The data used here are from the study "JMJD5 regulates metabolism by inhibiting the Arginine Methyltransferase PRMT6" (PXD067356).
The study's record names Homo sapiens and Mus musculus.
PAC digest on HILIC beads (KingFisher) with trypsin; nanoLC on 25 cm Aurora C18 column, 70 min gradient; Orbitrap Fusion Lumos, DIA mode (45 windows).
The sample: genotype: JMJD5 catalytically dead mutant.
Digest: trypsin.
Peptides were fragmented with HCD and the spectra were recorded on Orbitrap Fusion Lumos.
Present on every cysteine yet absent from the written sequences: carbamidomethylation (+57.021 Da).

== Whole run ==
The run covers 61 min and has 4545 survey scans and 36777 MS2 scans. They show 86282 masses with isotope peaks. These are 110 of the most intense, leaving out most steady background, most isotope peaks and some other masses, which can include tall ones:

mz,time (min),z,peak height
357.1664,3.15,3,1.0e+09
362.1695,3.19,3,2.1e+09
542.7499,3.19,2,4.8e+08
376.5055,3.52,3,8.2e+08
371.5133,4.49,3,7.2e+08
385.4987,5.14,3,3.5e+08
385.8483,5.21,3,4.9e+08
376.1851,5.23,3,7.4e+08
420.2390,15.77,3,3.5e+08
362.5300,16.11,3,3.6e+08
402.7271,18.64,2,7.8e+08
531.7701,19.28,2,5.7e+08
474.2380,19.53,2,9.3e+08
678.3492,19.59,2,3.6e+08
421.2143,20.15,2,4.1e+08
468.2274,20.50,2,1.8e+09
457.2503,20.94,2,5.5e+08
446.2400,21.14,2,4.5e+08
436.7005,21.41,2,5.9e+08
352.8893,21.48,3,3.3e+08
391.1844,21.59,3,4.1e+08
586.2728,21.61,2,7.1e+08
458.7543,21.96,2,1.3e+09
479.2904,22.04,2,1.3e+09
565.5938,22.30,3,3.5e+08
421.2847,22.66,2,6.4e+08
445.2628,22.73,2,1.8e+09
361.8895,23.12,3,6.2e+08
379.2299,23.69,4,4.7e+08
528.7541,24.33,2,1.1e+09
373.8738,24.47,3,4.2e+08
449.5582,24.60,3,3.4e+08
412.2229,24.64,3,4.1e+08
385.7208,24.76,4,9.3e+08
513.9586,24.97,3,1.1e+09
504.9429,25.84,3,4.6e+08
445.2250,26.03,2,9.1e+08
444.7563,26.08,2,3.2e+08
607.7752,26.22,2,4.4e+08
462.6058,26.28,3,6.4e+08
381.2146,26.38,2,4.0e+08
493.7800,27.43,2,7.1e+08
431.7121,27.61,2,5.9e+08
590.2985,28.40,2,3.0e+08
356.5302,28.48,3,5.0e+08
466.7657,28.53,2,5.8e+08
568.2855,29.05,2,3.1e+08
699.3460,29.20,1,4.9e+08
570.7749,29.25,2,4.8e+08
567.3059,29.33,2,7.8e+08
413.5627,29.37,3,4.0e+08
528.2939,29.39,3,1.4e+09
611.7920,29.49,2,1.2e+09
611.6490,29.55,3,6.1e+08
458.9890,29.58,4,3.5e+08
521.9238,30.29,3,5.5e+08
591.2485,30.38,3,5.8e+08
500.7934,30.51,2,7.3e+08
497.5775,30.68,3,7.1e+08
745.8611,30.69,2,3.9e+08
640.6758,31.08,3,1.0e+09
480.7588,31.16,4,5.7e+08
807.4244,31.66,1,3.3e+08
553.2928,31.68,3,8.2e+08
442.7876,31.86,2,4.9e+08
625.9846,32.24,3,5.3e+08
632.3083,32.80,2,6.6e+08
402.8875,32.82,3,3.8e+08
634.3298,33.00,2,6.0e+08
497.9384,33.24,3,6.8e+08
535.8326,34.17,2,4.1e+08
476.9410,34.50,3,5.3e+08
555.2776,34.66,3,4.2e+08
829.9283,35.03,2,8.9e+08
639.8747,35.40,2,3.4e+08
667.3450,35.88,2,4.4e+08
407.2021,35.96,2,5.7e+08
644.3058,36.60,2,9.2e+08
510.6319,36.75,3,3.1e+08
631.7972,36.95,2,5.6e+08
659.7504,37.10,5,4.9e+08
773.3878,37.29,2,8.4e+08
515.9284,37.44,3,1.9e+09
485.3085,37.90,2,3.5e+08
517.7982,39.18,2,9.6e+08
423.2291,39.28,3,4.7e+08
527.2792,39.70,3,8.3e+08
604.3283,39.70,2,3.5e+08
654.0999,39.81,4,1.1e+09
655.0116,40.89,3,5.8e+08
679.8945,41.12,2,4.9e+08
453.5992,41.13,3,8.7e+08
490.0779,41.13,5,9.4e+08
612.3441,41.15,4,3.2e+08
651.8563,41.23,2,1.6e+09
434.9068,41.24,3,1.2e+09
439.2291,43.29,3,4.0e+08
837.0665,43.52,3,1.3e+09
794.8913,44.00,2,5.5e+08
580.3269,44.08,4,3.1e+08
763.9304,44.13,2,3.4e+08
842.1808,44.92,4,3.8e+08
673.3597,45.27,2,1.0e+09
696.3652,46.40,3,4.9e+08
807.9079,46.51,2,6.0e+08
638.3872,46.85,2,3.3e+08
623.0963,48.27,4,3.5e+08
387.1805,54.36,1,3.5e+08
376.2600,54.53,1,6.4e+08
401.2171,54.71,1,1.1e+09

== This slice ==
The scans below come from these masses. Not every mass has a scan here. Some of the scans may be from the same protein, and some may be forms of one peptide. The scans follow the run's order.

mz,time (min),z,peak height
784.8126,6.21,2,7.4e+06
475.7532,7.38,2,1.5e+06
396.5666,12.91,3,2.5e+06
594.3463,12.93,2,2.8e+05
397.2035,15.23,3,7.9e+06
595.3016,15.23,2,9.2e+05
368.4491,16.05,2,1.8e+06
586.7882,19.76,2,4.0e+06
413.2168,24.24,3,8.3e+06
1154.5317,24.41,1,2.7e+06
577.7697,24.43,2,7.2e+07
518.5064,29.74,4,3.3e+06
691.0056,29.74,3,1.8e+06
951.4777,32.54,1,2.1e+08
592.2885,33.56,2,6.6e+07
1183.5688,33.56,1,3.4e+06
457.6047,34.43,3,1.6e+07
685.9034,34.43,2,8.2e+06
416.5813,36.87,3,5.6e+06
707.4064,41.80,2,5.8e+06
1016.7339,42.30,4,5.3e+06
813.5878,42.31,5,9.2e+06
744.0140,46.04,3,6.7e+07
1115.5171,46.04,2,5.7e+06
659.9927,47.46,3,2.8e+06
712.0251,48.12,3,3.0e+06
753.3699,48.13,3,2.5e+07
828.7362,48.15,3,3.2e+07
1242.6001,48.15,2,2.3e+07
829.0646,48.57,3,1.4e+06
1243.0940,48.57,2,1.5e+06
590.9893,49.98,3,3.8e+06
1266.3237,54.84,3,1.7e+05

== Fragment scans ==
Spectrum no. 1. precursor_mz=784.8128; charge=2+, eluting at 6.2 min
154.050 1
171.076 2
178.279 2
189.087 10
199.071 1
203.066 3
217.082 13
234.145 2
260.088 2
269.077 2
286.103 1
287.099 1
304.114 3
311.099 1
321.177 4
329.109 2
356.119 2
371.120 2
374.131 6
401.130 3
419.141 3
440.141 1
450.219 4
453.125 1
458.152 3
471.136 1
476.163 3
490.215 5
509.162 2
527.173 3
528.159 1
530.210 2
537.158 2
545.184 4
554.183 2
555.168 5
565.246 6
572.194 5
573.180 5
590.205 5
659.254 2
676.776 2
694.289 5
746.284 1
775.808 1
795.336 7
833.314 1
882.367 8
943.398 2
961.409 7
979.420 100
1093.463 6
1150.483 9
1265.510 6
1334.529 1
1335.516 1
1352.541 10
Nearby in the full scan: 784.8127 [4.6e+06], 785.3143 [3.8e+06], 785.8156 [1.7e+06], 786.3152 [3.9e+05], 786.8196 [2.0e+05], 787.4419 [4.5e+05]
Possible peptides: {"SESDGNPSTEDESSK": "confident, 99%"}
Protein: Homeobox protein SIX4 (SIX4, Q9UIU6)
Assigned peaks:
mz,ion
189.087,a2
199.071,b2-H2O
203.066,int(SD)
217.082,b2
234.145,y2
260.088,int(SDG)
286.103,b3-H2O
287.099,int(DGN)
304.114,b3
321.177,y3
374.131,int(SDGN)
401.130,b4-H2O
419.141,b4
450.219,y4
458.152,b5-H2O
476.163,b5
490.215,y9(2+)
530.210,int(PSTED)
565.246,y5
572.194,b6-H2O
573.180,b6-NH3
590.205,b6
659.254,int(PSTEDE)
676.776,y13(2+)
694.289,y6
775.808,p-H2O(2+)
795.336,y7
882.367,y8
961.409,y9-H2O
979.420,y9
1093.463,y10
1150.483,y11
1265.510,y12
1334.529,y13-H2O
1335.516,y13-NH3
1352.541,y13

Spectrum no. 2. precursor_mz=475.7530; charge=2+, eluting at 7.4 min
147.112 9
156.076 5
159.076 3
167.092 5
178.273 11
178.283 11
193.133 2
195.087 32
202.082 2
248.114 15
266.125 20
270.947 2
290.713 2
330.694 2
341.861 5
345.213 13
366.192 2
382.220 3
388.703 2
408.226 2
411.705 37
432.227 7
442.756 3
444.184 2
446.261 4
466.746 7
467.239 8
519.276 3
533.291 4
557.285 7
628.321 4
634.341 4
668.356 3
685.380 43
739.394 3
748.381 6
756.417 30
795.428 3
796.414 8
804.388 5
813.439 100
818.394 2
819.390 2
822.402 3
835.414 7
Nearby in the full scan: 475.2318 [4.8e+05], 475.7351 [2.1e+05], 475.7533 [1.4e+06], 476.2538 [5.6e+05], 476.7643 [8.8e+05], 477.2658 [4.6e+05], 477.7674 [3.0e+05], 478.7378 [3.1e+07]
Possible peptides: {"HGAPRPGMK": "confident, 99%"}
Protein: Ubiquitin carboxyl-terminal hydrolase 54 (USP54, Q70EL1)
Assigned peaks:
mz,ion
147.112,y1
167.092,a2
195.087,b2
248.114,b3-H2O
266.125,b3
382.220,int(GAPR)
432.227,y4
466.746,p-H2O(2+)
467.239,p-NH3(2+)
519.276,b5
668.356,y6-NH3
685.380,y6
739.394,y7-NH3
756.417,y7
796.414,y8-NH3
804.388,b8
813.439,y8

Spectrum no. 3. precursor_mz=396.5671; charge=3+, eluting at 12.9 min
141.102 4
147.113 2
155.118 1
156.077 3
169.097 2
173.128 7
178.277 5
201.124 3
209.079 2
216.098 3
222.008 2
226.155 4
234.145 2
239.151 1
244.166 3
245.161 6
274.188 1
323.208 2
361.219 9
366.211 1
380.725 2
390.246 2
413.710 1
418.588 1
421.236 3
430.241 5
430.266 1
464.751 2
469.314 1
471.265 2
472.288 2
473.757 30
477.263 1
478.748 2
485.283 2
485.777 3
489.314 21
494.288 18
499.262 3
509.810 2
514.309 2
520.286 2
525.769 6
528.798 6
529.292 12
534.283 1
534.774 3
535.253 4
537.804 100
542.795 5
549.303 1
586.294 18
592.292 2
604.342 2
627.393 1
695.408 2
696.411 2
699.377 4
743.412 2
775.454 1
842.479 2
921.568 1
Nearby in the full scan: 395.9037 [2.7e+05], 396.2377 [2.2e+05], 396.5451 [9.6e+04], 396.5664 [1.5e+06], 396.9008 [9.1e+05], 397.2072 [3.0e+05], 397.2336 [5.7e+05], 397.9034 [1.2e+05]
Possible peptides: {"LSQVRDVRSK": "confident, 99%"}
Protein: Ubiquitin carboxyl-terminal hydrolase 54 (USP54, Q70EL1)
Assigned peaks:
mz,ion
147.113,y1
173.128,a2
201.124,b2
216.098,int(SQ)
234.145,y2
245.161,y4(2+)
380.725,y6(2+)
390.246,y3
471.265,int(SQVR)
472.288,y4-NH3
485.283,y8-H2O(2+)
485.777,y8-NH3(2+)
489.314,y4
494.288,y8(2+)
499.262,int(QVRD)
528.798,y9-H2O(2+)
529.292,y9-NH3(2+)
537.804,y9(2+)
604.342,y5
699.377,b6
743.412,y6-NH3
842.479,y7-NH3

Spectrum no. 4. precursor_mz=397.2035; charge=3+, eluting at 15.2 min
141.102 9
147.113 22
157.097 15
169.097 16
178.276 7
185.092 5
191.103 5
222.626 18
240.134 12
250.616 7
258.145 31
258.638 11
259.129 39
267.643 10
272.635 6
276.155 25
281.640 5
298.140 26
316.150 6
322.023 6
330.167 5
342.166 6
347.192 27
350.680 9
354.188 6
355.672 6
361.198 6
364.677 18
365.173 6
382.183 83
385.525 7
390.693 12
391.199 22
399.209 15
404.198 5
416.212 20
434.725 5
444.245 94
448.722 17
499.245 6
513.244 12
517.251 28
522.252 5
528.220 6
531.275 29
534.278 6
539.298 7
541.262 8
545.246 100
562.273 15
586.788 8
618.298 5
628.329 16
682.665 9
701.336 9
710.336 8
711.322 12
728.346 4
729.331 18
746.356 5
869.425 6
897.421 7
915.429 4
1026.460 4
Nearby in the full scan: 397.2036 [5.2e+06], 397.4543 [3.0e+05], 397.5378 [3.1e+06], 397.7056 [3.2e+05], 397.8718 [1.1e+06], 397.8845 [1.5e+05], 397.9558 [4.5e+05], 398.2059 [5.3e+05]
Possible peptides: {"QNRYPSPAEK": "confident, 99%"}
Protein: Homeobox protein SIX4 (SIX4, Q9UIU6)
Assigned peaks:
mz,ion
141.102,int(PA-CO)
147.113,y1
157.097,int(PS-CO)
169.097,int(PA)
185.092,int(PS)
191.103,b3-H2O(2+)
222.626,y4(2+)
258.145,y2-H2O
259.129,y2-NH3
272.635,b4-H2O(2+)
276.155,y2
281.640,b4(2+)
298.140,int(PAE)
330.167,b5(2+)
347.192,y3
364.677,b6-H2O(2+)
365.173,b6-NH3(2+)
382.183,b3-NH3
391.199,p-H2O(3+)
399.209,b3
444.245,y4
448.722,b8-H2O(2+)
513.244,b9-H2O(2+)
522.252,b9(2+)
531.275,y5
534.278,a4
545.246,b4-NH3
562.273,b4
628.329,y6
728.346,b6-H2O
729.331,b6-NH3
746.356,b6
897.421,b8-NH3
1026.460,b9-NH3

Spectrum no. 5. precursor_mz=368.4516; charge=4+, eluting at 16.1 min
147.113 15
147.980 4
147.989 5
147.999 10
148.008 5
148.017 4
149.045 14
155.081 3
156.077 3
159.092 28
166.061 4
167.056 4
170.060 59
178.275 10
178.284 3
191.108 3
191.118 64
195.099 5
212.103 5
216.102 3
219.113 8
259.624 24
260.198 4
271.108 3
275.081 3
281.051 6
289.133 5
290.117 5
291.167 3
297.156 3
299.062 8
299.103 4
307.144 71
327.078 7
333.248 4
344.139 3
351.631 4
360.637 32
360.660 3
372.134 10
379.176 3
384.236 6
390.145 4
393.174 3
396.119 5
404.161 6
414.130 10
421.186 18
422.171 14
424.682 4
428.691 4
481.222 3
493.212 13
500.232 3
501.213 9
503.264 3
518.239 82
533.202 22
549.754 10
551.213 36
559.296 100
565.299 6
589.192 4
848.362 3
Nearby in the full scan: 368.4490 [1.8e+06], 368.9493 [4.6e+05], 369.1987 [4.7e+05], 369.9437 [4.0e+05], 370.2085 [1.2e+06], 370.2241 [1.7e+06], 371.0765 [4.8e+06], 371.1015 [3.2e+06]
Possible peptides: no reliable match

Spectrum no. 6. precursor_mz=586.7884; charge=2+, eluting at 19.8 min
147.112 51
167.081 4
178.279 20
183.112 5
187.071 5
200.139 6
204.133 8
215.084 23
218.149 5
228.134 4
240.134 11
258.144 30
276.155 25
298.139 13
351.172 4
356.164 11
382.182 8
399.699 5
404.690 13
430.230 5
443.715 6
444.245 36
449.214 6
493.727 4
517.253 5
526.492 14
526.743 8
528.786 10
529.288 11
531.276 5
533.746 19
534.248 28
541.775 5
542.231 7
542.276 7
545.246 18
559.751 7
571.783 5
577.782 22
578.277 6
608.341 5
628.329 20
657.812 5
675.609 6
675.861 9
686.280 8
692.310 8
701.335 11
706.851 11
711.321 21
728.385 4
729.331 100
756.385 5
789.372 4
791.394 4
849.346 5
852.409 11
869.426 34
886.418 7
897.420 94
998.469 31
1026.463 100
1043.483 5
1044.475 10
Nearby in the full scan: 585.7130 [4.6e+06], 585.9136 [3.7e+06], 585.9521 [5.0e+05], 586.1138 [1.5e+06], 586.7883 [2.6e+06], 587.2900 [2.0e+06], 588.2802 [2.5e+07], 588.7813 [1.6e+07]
Against scan 4, this peptide measures about 17.03 Da lighter. Shared peaks include that scan's y1, y2, y4, y5 and y6. Moved by the same mass: scan 4's b3 to 382.182, b4 to 545.246, b6 to 729.331.
Possible peptides: {"[-17.0265]-QNRYPSPAEK": "confident, 99%"}
Protein: Homeobox protein SIX4 (SIX4, Q9UIU6)
Assigned peaks:
mz,ion
147.112,y1
258.144,y2-H2O
276.155,y2
298.139,int(PAE)
356.164,b6-H2O(2+)
382.182,b3
404.690,b7-H2O(2+)
444.245,y4
449.214,b8(2+)
517.253,a4
531.276,y5
545.246,b4
577.782,p-H2O(2+)
578.277,p-NH3(2+)
628.329,y6
701.335,a6
711.321,b6-H2O
729.331,b6
791.394,y7
869.426,a8
897.420,b8
998.469,a9
1026.463,b9

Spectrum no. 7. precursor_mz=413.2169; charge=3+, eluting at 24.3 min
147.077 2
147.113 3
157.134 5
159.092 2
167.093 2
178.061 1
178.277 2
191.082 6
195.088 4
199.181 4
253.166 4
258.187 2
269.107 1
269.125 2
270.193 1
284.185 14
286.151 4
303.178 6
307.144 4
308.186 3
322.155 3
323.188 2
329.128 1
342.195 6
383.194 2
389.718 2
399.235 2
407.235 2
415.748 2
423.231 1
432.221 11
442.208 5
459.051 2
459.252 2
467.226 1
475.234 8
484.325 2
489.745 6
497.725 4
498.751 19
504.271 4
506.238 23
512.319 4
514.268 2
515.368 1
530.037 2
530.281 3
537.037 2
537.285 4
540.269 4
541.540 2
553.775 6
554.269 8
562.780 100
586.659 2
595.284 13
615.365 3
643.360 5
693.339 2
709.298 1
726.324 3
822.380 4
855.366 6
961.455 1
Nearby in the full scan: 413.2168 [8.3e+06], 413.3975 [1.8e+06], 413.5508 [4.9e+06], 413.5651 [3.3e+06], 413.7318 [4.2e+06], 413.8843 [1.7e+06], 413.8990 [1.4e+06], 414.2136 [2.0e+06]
Possible peptides: {"ILREMYERQ": "confident, 99%"}
Protein: Protein lin-37 homolog (LIN37, Q96GY3)
Assigned peaks:
mz,ion
147.077,y1
199.181,a2
270.193,int(LR)
286.151,y2-NH3
303.178,y2
399.235,int(LRE)
432.221,y3
484.325,a4
497.725,y7-NH3(2+)
506.238,y7(2+)
512.319,b4
537.285,b8-H2O(2+)
553.775,y8-H2O(2+)
554.269,y8-NH3(2+)
562.780,y8(2+)
595.284,y4
615.365,a5
643.360,b5
709.298,y5-NH3
726.324,y5
855.366,y6

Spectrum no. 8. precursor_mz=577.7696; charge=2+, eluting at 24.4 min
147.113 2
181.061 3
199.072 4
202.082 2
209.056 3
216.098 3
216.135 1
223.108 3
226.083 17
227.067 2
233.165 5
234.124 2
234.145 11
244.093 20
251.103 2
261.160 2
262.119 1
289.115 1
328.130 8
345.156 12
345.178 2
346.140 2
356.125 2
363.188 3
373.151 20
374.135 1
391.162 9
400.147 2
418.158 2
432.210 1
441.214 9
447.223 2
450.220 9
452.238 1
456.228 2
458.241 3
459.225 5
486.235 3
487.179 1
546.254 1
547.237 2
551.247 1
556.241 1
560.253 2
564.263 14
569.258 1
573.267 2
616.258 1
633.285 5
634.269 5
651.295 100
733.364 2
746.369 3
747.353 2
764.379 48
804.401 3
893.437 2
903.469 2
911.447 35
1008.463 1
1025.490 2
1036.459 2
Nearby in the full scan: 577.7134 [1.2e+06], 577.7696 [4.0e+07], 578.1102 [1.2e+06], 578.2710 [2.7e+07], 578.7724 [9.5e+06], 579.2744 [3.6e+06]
Possible peptides: {"ENFLSNSESK": "confident, 99%"}
Protein: Homeobox protein SIX4 (SIX4, Q9UIU6)
Assigned peaks:
mz,ion
147.113,y1
202.082,int(SN)
216.098,a2
216.135,y2-H2O
226.083,b2-H2O
227.067,b2-NH3
233.165,int(FL-CO)
234.124,int(NF-CO)
234.145,y2
244.093,b2
261.160,int(FL)
262.119,int(NF)
289.115,int(SNS)
345.178,y3-H2O
363.188,y3
373.151,b3-H2O
374.135,b3-NH3
391.162,b3
418.158,int(SNSE)
432.210,y4-H2O
447.223,y8-H2O(2+)
450.220,y4
456.228,y8(2+)
486.235,b4-H2O
546.254,y5-H2O
547.237,y5-NH3
564.263,y5
569.258,p-NH3(2+)
573.267,b5-H2O
633.285,y6-H2O
634.269,y6-NH3
651.295,y6
746.369,y7-H2O
747.353,y7-NH3
764.379,y7
893.437,y8-H2O
911.447,y8
1008.463,y9-NH3
1025.490,y9

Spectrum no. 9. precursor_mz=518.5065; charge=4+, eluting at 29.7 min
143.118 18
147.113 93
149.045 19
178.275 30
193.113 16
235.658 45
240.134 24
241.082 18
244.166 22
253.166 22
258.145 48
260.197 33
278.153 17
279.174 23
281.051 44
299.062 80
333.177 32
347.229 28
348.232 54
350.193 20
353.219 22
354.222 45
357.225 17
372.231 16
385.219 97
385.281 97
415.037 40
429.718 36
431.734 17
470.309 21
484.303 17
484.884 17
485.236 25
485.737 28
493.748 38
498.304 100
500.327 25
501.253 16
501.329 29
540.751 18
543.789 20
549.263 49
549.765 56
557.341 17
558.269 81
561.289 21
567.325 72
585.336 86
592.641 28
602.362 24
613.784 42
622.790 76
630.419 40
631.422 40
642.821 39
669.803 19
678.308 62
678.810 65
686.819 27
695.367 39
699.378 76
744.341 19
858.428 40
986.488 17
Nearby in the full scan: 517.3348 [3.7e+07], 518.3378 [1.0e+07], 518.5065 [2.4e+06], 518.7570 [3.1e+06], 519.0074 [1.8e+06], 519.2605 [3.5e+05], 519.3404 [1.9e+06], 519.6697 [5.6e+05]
Possible peptides: {"IRDLSNQEEQYNRFMK": "confident, 99%"}
Protein: Zinc finger C3H1 domain-containing protein (ZFC3H1, O60293)
Assigned peaks:
mz,ion
147.113,y1
193.113,b3(2+)
253.166,b2-NH3
278.153,y2
350.193,b6(2+)
357.225,a3
385.219,b3
429.718,y6(2+)
470.309,a4
485.236,y7-NH3(2+)
485.737,y7-NH3(2+)+i
493.748,y7(2+)
498.304,b4
549.263,y8-H2O(2+)
549.765,y8-H2O(2+)+i
557.341,a5
558.269,y8(2+)
567.325,b5-H2O
585.336,b5
613.784,y9-H2O(2+)
622.790,y9(2+)
678.308,y10-NH3(2+)
678.810,y10-NH3(2+)+i
686.819,y10(2+)
695.367,y5
699.378,b6
858.428,y6
986.488,y7

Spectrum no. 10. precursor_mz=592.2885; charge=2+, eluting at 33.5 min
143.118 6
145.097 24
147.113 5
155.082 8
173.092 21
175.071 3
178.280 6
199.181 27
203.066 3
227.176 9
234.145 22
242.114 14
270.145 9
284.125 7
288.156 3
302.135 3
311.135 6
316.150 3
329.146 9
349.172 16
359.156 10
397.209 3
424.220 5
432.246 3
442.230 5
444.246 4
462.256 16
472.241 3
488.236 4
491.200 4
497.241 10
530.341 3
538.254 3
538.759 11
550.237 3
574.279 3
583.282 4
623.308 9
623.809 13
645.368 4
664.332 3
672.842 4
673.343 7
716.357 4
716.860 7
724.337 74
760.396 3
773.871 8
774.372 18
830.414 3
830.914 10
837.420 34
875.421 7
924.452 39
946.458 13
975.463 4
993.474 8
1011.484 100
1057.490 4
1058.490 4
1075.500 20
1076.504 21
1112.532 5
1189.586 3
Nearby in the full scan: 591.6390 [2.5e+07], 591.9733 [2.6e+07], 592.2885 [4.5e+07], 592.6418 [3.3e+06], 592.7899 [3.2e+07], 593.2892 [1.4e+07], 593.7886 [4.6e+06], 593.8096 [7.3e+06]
Possible peptides: {"ATSSLMMLDSK": "confident, 99%"}
Protein: Homeobox protein SIX4 (SIX4, Q9UIU6)
Assigned peaks:
mz,ion
145.097,a2
147.113,y1
155.082,b2-H2O
173.092,b2
175.071,int(SS)
203.066,int(DS)
234.145,y2
242.114,b3-H2O
270.145,int(SSL-H2O)
288.156,int(SSL)
316.150,int(LDS)
329.146,b4-H2O
349.172,y3
442.230,b5-H2O
444.246,y4-H2O
462.256,y4
491.200,int(MMLD)
497.241,y9-H2O(2+)
583.282,p-H2O(2+)
724.337,y6
837.420,y7
924.452,y8
993.474,y9-H2O
1011.484,y9
1112.532,y10

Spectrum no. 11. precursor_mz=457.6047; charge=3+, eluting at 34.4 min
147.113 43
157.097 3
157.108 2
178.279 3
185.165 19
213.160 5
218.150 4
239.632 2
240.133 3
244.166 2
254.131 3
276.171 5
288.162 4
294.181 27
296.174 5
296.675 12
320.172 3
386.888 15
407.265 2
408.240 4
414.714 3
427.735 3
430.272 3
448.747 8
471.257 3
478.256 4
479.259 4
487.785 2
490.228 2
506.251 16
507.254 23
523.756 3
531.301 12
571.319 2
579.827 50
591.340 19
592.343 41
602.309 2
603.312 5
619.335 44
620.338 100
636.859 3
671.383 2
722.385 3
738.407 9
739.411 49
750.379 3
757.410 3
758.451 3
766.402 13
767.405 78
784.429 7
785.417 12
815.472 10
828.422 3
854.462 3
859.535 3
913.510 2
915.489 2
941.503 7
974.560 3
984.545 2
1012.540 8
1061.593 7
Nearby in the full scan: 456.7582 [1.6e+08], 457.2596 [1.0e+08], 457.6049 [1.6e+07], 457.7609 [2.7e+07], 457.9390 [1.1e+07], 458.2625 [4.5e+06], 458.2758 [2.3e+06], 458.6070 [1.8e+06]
Possible peptides: {"VLPSDTLRSALAK": "confident, 99%"}
Protein: Ubiquitin carboxyl-terminal hydrolase 54 (USP54, Q70EL1)
Assigned peaks:
mz,ion
147.113,y1
185.165,a2
213.160,b2
218.150,y2
386.888,y11(3+)
430.272,y8(2+)
487.785,y9(2+)
531.301,y10(2+)
571.319,y11-NH3(2+)
579.827,y11(2+)
859.535,y8
974.560,y9
1061.593,y10

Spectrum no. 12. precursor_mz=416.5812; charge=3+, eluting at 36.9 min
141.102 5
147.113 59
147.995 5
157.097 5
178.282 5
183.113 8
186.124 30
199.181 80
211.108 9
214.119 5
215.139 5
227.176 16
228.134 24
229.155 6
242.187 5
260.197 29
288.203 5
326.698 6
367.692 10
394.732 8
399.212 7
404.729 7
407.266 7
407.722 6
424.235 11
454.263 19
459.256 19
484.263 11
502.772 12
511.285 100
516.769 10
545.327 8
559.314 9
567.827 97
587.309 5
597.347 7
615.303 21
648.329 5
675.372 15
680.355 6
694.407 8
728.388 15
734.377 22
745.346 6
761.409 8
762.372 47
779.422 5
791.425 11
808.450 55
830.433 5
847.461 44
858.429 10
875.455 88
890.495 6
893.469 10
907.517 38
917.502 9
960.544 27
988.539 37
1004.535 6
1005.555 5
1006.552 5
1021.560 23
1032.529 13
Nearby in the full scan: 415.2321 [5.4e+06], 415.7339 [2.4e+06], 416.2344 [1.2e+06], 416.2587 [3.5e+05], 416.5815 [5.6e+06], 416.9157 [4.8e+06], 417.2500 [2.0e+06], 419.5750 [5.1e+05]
Possible peptides: {"ILNVNRMFLK": "confident, 99%"}
Protein: Zinc finger C3H1 domain-containing protein (ZFC3H1, O60293)
Assigned peaks:
mz,ion
147.113,y1
186.124,int(NV-CO)
199.181,a2
214.119,int(NV)
227.176,b2
228.134,int(LN)
242.187,y2-H2O
260.197,y2
404.729,y6(2+)
407.266,y3
454.263,y7(2+)
484.263,int(NVNR)
502.772,y8-NH3(2+)
511.285,y8(2+)
559.314,y9-NH3(2+)
567.827,y9(2+)
694.407,y5
791.425,y6-NH3
808.450,y6
890.495,y7-NH3
907.517,y7
960.544,a8
988.539,b8
1004.535,y8-NH3
1021.560,y8

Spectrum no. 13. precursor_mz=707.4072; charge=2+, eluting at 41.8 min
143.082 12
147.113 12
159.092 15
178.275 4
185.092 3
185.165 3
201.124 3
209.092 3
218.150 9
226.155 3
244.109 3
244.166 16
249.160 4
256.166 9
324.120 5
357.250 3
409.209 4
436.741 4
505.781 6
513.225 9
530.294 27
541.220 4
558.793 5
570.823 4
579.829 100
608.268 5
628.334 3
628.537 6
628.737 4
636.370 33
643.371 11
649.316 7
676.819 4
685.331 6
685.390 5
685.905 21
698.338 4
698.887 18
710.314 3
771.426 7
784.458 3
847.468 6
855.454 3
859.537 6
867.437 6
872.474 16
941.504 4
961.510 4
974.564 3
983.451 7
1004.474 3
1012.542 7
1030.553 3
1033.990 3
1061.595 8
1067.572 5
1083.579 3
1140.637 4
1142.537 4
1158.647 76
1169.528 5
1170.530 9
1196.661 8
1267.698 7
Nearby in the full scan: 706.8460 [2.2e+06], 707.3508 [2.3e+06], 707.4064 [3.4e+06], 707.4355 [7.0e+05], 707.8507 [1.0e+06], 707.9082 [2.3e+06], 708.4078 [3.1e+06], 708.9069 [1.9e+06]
Compared with scan 11, the neutral mass is about 43.01 Da heavier. The peaks in common include scan 11's y1, y2, y8, y9, y10 and y11(2+). Moved by the same mass: that scan's b2 to 256.166.
Possible peptides: {"[+43.0058]-VLPSDTLRSALAK": "fairly confident, 85%", "another sequence or form": "doubtful, 15%"}
Protein: Ubiquitin carboxyl-terminal hydrolase 54 (USP54, Q70EL1)
Assigned peaks:
mz,ion
143.082,b1
147.113,y1
185.092,int(PS)
201.124,y2-NH3
218.150,y2
256.166,b2
570.823,y11-H2O(2+)
579.829,y11(2+)
636.370,y12(2+)
698.887,p-NH3(2+)
859.537,y8
974.564,y9
1012.542,b9
1061.595,y10
1083.579,b10
1140.637,y11-H2O
1158.647,y11
1196.661,b11
1267.698,b12

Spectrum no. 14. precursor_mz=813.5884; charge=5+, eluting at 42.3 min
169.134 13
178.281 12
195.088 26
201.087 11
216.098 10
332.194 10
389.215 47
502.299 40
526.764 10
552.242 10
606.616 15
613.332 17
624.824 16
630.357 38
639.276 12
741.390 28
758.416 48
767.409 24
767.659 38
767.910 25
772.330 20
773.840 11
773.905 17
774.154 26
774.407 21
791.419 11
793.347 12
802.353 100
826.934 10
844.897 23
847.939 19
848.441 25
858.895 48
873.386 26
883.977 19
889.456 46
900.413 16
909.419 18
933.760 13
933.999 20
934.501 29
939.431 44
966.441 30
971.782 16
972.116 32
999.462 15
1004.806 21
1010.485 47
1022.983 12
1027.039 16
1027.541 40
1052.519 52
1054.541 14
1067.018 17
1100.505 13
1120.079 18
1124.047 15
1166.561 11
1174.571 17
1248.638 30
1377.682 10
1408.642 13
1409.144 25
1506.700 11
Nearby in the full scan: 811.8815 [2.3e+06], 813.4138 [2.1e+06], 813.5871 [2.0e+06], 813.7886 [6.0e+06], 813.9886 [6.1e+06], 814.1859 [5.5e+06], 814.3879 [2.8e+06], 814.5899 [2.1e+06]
Possible peptides: {"GHEDLSPHPLSSSSDGITNLSLSSHMEPVYMQQIGNAK": "confident, 99%"}
Protein: Homeobox protein SIX4 (SIX4, Q9UIU6)
Assigned peaks:
mz,ion
195.088,b2
216.098,int(TN)
332.194,y3
389.215,y4
502.299,y5
526.764,y9(2+)
552.242,b5
606.616,b18(3+)
613.332,y6-NH3
624.824,y11(2+)
630.357,y6
639.276,b6
741.390,y7-NH3
758.416,y7
773.840,b15(2+)
793.347,b16-H2O(2+)
802.353,b16(2+)
858.895,b17(2+)
873.386,b8
889.456,y8
900.413,b18-H2O(2+)
909.419,b18(2+)
939.431,b27(3+)
966.441,b19(2+)
971.782,b28(3+)
972.116,b28(3+)+i
1004.806,b29(3+)
1010.485,y18(2+)
1022.983,b20(2+)
1052.519,y9
1067.018,y19(2+)
1124.047,y20(2+)
1166.561,b23(2+)
1174.571,y21(2+)
1248.638,y11
1377.682,y12
1408.642,b27(2+)
1409.144,b27(2+)+i
1506.700,b29(2+)

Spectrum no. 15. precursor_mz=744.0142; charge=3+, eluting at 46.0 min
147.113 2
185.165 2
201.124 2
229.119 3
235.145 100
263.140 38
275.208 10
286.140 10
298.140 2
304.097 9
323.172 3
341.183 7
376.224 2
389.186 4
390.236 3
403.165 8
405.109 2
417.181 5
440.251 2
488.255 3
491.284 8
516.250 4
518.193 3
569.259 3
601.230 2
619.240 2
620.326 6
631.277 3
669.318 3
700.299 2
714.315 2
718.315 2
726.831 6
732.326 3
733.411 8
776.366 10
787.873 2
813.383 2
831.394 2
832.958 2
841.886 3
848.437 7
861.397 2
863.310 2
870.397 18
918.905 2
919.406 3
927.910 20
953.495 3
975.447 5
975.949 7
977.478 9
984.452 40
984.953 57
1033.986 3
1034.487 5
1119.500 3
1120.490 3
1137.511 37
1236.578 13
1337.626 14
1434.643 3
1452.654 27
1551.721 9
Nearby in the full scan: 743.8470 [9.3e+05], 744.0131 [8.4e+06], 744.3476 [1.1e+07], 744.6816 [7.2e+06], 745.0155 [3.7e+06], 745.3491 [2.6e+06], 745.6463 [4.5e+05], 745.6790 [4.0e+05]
Possible peptides: {"YVLDGMVDTVCEDLETDKK": "confident, 99%"}
Protein: Homeobox protein SIX4 (SIX4, Q9UIU6)
Assigned peaks:
mz,ion
147.113,y1
201.124,int(TV)
229.119,int(LD)
235.145,a2
263.140,b2
275.208,y2
286.140,int(LDG)
304.097,int(DGM)
376.224,b3
390.236,y3
403.165,int(DGMV)
405.109,int(CED)
417.181,int(LDGM)
491.284,y4
518.193,int(CEDL)
569.259,y9(2+)
620.326,y5
669.318,y11(2+)
718.315,y12-NH3(2+)
726.831,y12(2+)
733.411,y6
776.366,y13(2+)
841.886,y14(2+)
848.437,y7
861.397,y15-H2O(2+)
870.397,y15(2+)
918.905,y16-H2O(2+)
919.406,y16-H2O(2+)+i
927.910,y16(2+)
975.447,y17-H2O(2+)
975.949,y17-H2O(2+)+i
977.478,y8
984.452,y17(2+)
984.953,y17(2+)+i
1033.986,y18(2+)
1034.487,y18(2+)+i
1119.500,y9-H2O
1120.490,y9-NH3
1137.511,y9
1236.578,y10
1337.626,y11
1434.643,y12-H2O
1452.654,y12
1551.721,y13

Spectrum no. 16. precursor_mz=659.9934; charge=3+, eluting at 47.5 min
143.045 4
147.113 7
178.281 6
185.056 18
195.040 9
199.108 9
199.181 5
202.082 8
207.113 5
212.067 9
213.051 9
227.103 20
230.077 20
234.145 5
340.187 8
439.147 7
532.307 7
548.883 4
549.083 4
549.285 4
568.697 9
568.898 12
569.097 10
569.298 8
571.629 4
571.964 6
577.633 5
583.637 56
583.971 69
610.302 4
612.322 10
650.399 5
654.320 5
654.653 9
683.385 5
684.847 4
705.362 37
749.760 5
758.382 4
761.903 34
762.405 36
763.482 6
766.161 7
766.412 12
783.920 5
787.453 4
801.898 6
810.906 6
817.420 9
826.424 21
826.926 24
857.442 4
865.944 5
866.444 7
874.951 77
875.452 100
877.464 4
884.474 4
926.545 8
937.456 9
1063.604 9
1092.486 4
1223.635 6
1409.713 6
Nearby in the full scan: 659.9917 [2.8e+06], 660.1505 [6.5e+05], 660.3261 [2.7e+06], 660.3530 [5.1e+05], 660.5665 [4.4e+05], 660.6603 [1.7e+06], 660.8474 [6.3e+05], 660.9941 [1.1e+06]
Possible peptides: {"DNPEIWCHYLRLFSK": "confident, 99%"}
Protein: Zinc finger C3H1 domain-containing protein (ZFC3H1, O60293)
Assigned peaks:
mz,ion
147.113,y1
202.082,a2
212.067,b2-H2O
213.051,b2-NH3
230.077,b2
234.145,y2
340.187,int(PEI)
439.147,b4-NH3
532.307,y8(2+)
583.637,y13(3+)
583.971,y13(3+)+i
612.322,y9(2+)
650.399,y5
654.320,p-NH3(3+)
654.653,p-NH3(3+)+i
705.362,y10(2+)
761.903,y11(2+)
762.405,y11(2+)+i
763.482,y6
817.420,y12-H2O(2+)
826.424,y12(2+)
826.926,y12(2+)+i
865.944,y13-H2O(2+)
866.444,y13-NH3(2+)
874.951,y13(2+)
875.452,y13(2+)+i
926.545,y7
1063.604,y8
1223.635,y9
1409.713,y10

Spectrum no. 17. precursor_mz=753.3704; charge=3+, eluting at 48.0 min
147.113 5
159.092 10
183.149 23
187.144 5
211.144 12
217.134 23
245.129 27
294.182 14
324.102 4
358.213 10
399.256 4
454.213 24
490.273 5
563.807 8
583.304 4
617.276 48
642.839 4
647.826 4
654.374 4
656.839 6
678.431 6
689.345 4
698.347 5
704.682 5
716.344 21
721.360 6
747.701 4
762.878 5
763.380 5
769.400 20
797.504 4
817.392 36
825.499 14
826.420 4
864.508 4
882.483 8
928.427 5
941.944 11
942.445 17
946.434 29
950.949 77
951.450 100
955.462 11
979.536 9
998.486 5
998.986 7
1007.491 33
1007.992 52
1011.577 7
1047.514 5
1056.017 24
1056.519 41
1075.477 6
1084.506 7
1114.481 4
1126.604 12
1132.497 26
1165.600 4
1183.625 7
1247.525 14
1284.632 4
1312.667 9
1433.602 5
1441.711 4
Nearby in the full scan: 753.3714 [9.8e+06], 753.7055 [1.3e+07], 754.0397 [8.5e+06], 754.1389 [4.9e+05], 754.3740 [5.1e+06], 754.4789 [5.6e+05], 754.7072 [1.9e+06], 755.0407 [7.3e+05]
Possible peptides: {"FPLPRTIWDGEETVYCFK": "confident, 99%"}
Protein: Homeobox protein SIX4 (SIX4, Q9UIU6)
Assigned peaks:
mz,ion
147.113,y1
159.092,imm. W
183.149,int(PL-CO)
211.144,int(PL)
217.134,a2
245.129,b2
294.182,y2
324.102,int(YC)
358.213,b3
454.213,y3
563.807,b9(2+)
617.276,y4
647.826,b11-H2O(2+)
654.374,int(PRTIW)
656.839,b11(2+)
678.431,int(PLPRTI)
716.344,y5
721.360,b12(2+)
747.701,p-NH3(3+)
762.878,b13-H2O(2+)
763.380,b13-H2O(2+)+i
769.400,int(PRTIWD)
797.504,a7
817.392,y6
825.499,b7
928.427,y7-H2O
941.944,y15-H2O(2+)
942.445,y15-NH3(2+)
946.434,y7
950.949,y15(2+)
951.450,y15(2+)+i
998.486,y16-H2O(2+)
998.986,y16-NH3(2+)
1007.491,y16(2+)
1007.992,y16(2+)+i
1011.577,b8
1056.017,y17(2+)
1056.519,y17(2+)+i
1075.477,y8
1114.481,y9-H2O
1126.604,b9
1132.497,y9
1183.625,b10
1247.525,y10
1312.667,b11
1433.602,y11
1441.711,b12

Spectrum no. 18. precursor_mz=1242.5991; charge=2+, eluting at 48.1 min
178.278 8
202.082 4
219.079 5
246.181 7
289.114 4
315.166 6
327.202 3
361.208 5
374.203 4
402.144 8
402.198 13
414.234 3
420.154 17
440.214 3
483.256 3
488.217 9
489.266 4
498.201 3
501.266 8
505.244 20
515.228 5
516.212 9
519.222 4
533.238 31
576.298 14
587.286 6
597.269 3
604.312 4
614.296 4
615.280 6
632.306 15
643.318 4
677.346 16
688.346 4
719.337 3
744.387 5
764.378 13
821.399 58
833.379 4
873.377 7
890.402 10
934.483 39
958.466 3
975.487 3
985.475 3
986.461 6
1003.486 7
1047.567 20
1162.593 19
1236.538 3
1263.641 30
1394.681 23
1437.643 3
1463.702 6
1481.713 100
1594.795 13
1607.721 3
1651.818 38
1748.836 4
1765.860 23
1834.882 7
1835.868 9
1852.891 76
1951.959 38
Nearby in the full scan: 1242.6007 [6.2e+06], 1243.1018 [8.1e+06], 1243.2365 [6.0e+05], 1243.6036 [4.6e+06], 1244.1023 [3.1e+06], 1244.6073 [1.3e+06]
Possible peptides: {"MSSNIVSNGISMTDILGSTSQDVK": "confident, 99%"}
Protein: Homeobox protein SIX4 (SIX4, Q9UIU6)
Assigned peaks:
mz,ion
202.082,int(SN)
219.079,b2
246.181,y2
289.114,int(SSN)
315.166,int(SNI)
327.202,int(NIV)
361.208,y3
402.144,b4-H2O
402.198,int(SSNI)
414.234,int(SNIV)
420.154,b4
489.266,y4
505.244,a5
515.228,b5-H2O
516.212,b5-NH3
533.238,b5
576.298,y5
604.312,a6
614.296,b6-H2O
615.280,b6-NH3
632.306,b6
677.346,y6
719.337,b7
764.378,y7
821.399,y8
833.379,b8
873.377,b9-NH3
890.402,b9
934.483,y9
975.487,a10
985.475,b10-H2O
986.461,b10-NH3
1003.486,b10
1047.567,y10
1162.593,y11
1263.641,y12
1394.681,y13
1437.643,b14
1463.702,y14-H2O
1481.713,y14
1594.795,y15
1651.818,y16
1748.836,y17-NH3
1765.860,y17
1834.882,y18-H2O
1835.868,y18-NH3
1852.891,y18
1951.959,y19

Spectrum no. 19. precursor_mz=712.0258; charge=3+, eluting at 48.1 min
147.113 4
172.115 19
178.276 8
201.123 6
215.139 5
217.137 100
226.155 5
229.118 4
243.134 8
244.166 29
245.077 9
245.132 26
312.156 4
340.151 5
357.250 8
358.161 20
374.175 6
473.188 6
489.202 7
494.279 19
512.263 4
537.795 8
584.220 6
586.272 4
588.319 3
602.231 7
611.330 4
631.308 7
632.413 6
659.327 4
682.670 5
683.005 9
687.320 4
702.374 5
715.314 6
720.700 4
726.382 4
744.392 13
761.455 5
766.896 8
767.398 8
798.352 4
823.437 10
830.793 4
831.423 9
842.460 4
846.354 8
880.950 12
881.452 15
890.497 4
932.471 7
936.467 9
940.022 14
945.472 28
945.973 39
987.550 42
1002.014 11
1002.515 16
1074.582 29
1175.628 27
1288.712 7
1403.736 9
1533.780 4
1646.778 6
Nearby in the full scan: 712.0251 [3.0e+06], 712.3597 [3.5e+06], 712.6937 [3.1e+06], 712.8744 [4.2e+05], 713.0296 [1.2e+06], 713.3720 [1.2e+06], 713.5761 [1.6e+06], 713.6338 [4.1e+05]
Possible peptides: {"MLEDLEDLTSPEEFKLPK": "confident, 99%"}
Protein: Suppressor of fused homolog (SUFU, Q9UMX1)
Assigned peaks:
mz,ion
147.113,y1
201.123,int(DL-CO)
215.139,int(LT)
217.137,a2
226.155,y2-H2O
229.118,int(DL)
243.134,int(LE)
244.166,y2
245.077,int(ED)
245.132,b2
340.151,int(LED-H2O)
357.250,y3
358.161,int(LED)
374.175,b3
473.188,int(DLED)
489.202,b4
494.279,y8(2+)
537.795,y9(2+)
588.319,y10(2+)
631.308,int(PEEFK)
632.413,y5
702.374,y12(2+)
744.392,int(PEEFKL)
761.455,y6
766.896,y13(2+)
767.398,y13(2+)+i
823.437,y14(2+)
846.354,b7
880.950,y15(2+)
881.452,y15(2+)+i
890.497,y7
936.467,y16-H2O(2+)
945.472,y16(2+)
945.973,y16(2+)+i
987.550,y8
1002.014,y17(2+)
1002.515,y17(2+)+i
1074.582,y9
1175.628,y10
1288.712,y11
1403.736,y12

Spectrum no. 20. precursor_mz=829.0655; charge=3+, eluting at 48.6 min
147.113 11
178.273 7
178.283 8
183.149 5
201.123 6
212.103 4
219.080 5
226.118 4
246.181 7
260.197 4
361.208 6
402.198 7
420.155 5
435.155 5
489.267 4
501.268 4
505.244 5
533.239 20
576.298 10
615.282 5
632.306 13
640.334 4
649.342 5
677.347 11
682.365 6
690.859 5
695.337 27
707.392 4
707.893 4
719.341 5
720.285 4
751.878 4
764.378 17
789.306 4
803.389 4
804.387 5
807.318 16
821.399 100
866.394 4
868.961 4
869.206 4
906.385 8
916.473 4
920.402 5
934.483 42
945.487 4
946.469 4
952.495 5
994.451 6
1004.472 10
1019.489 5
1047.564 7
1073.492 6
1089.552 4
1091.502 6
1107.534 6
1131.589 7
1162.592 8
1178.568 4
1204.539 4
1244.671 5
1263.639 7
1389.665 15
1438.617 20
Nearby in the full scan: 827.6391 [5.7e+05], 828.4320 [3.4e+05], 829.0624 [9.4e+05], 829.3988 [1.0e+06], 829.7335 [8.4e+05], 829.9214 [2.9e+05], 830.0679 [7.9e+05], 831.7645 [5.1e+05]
Relative to scan 18, this peptide measures about 0.99 Da heavier. Shared peaks include scan 18's y5, y6, y7, y8, y9, y10, y11 and y12. Moved by the same mass: scan 18's b10 to 1004.472, b14 to 1438.617.
Possible peptides: {"MSSNIVSN[+0.9840]GISMTDILGSTSQDVK": "fairly confident, 95%"}
Protein: Homeobox protein SIX4 (SIX4, Q9UIU6)
Assigned peaks:
mz,ion
147.113,y1
201.123,int(IS)
219.080,b2
246.181,y2
361.208,y3
402.198,y8-H2O(2+)
420.155,b4
435.155,int(SMTD)
489.267,y4
505.244,a5
533.239,b5
576.298,y5
615.282,b6-NH3
632.306,b6
677.347,y6
719.341,b7
764.378,y7
803.389,y8-H2O
821.399,y8
916.473,y9-H2O
934.483,y9
1004.472,b10
1047.564,y10
1073.492,b11-H2O
1091.502,b11
1162.592,y11
1204.539,b12-H2O
1263.639,y12
1438.617,b14

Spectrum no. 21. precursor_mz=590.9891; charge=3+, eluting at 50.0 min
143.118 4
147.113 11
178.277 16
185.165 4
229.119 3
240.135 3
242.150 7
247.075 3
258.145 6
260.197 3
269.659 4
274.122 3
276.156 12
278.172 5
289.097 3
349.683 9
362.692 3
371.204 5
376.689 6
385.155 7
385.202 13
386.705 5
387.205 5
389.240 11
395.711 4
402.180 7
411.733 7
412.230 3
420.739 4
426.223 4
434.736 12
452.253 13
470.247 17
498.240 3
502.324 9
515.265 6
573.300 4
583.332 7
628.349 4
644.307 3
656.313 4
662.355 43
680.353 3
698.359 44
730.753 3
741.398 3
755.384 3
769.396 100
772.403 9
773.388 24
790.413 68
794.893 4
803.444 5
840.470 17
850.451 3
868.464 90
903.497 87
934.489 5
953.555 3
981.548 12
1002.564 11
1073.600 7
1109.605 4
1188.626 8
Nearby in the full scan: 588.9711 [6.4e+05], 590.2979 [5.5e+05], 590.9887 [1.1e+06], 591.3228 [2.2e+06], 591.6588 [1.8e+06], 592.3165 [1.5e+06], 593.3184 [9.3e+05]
Possible peptides: {"ARNQLDAVLQCLLEK": "confident, 98%"}
Protein: Protein lin-37 homolog (LIN37, Q96GY3)
Assigned peaks:
mz,ion
147.113,y1
229.119,int(LD)
242.150,int(QL)
258.145,y2-H2O
274.122,int(CL)
276.156,y2
289.097,int(QC)
349.683,b6(2+)
376.689,b7-NH3(2+)
385.202,b7(2+)
386.705,y6-H2O(2+)
387.205,int(CLL)
389.240,y3
395.711,y6(2+)
402.180,int(LQC)
426.223,b8-NH3(2+)
434.736,b8(2+)
452.253,y7(2+)
470.247,b4
502.324,y4
515.265,int(LQCL)
583.332,b5
662.355,y5
680.353,b6-H2O
698.359,b6
741.398,a7
769.396,b7
773.388,y6-NH3
790.413,y6
840.470,a8
868.464,b8
903.497,y7
953.555,a9
981.548,b9
1002.564,y8
1073.600,y9
1109.605,b10
1188.626,y10

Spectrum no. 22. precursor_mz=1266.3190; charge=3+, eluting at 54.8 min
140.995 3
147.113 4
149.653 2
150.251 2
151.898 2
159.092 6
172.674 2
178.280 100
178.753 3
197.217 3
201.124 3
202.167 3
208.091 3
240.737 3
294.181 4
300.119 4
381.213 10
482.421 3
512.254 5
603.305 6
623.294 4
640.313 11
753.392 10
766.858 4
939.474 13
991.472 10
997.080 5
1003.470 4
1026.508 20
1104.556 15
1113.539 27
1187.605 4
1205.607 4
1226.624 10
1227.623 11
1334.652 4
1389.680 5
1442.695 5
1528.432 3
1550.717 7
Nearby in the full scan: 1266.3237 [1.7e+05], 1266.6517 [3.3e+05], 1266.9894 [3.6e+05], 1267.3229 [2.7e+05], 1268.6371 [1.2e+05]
Possible peptides: not identified

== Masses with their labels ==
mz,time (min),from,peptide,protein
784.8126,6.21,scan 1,SESDGNPSTEDESSK,SIX4
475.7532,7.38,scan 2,HGAPRPGMK,USP54
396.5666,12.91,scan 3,LSQVRDVRSK,USP54
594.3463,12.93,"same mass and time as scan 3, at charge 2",LSQVRDVRSK,USP54
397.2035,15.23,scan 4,QNRYPSPAEK,SIX4
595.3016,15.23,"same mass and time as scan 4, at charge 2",QNRYPSPAEK,SIX4
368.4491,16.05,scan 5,unlabelled,-
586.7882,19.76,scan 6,[-17.0265]-QNRYPSPAEK,SIX4
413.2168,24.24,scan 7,ILREMYERQ,LIN37
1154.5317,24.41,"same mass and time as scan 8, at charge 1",ENFLSNSESK,SIX4
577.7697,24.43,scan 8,ENFLSNSESK,SIX4
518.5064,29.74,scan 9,IRDLSNQEEQYNRFMK,ZFC3H1
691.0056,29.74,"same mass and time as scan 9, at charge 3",IRDLSNQEEQYNRFMK,ZFC3H1
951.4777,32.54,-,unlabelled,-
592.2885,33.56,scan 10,ATSSLMMLDSK,SIX4
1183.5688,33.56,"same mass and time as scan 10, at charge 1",ATSSLMMLDSK,SIX4
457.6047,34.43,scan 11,VLPSDTLRSALAK,USP54
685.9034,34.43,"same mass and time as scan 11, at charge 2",VLPSDTLRSALAK,USP54
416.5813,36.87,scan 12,ILNVNRMFLK,ZFC3H1
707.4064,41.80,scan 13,[+43.0058]-VLPSDTLRSALAK,USP54
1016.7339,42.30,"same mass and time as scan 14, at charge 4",GHEDLSPHPLSSSSDGITNLSLSSHMEPVYMQQIGNAK,SIX4
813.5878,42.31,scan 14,GHEDLSPHPLSSSSDGITNLSLSSHMEPVYMQQIGNAK,SIX4
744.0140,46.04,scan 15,YVLDGMVDTVCEDLETDKK,SIX4
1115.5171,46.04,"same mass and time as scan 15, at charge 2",YVLDGMVDTVCEDLETDKK,SIX4
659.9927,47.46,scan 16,DNPEIWCHYLRLFSK,ZFC3H1
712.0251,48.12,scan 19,MLEDLEDLTSPEEFKLPK,SUFU
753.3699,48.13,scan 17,FPLPRTIWDGEETVYCFK,SIX4
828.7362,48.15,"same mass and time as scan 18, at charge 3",MSSNIVSNGISMTDILGSTSQDVK,SIX4
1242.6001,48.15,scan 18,MSSNIVSNGISMTDILGSTSQDVK,SIX4
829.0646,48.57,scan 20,MSSNIVSN[+0.9840]GISMTDILGSTSQDVK,SIX4
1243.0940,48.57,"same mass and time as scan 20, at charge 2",MSSNIVSN[+0.9840]GISMTDILGSTSQDVK,SIX4
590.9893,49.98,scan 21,ARNQLDAVLQCLLEK,LIN37
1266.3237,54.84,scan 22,unlabelled,-

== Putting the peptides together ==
- Scans 1, 4, 6, 8, 10, 14, 15, 17, 18 and 20: 8 peptides of Homeobox protein SIX4 (SIX4, Q9UIU6). These scans cover residues 214-231, 244-253, 288-340, 396-419, 723-743 and 746-764 of its 781 residues.
- Scans 2, 3, 11 and 13: 3 peptides of Ubiquitin carboxyl-terminal hydrolase 54 (USP54, Q70EL1). These scans cover residues 93-105, 1237-1246 and 1276-1284 of its 1684 residues.
- Scans 7 and 21: 2 peptides of Protein lin-37 homolog (LIN37, Q96GY3). These scans cover residues 18-32 and 238-246 of its 246 residues.
- Scans 9, 12 and 16: 3 peptides of Zinc finger C3H1 domain-containing protein (ZFC3H1, O60293). These scans cover residues 475-490, 881-890 and 1399-1413 of its 1989 residues.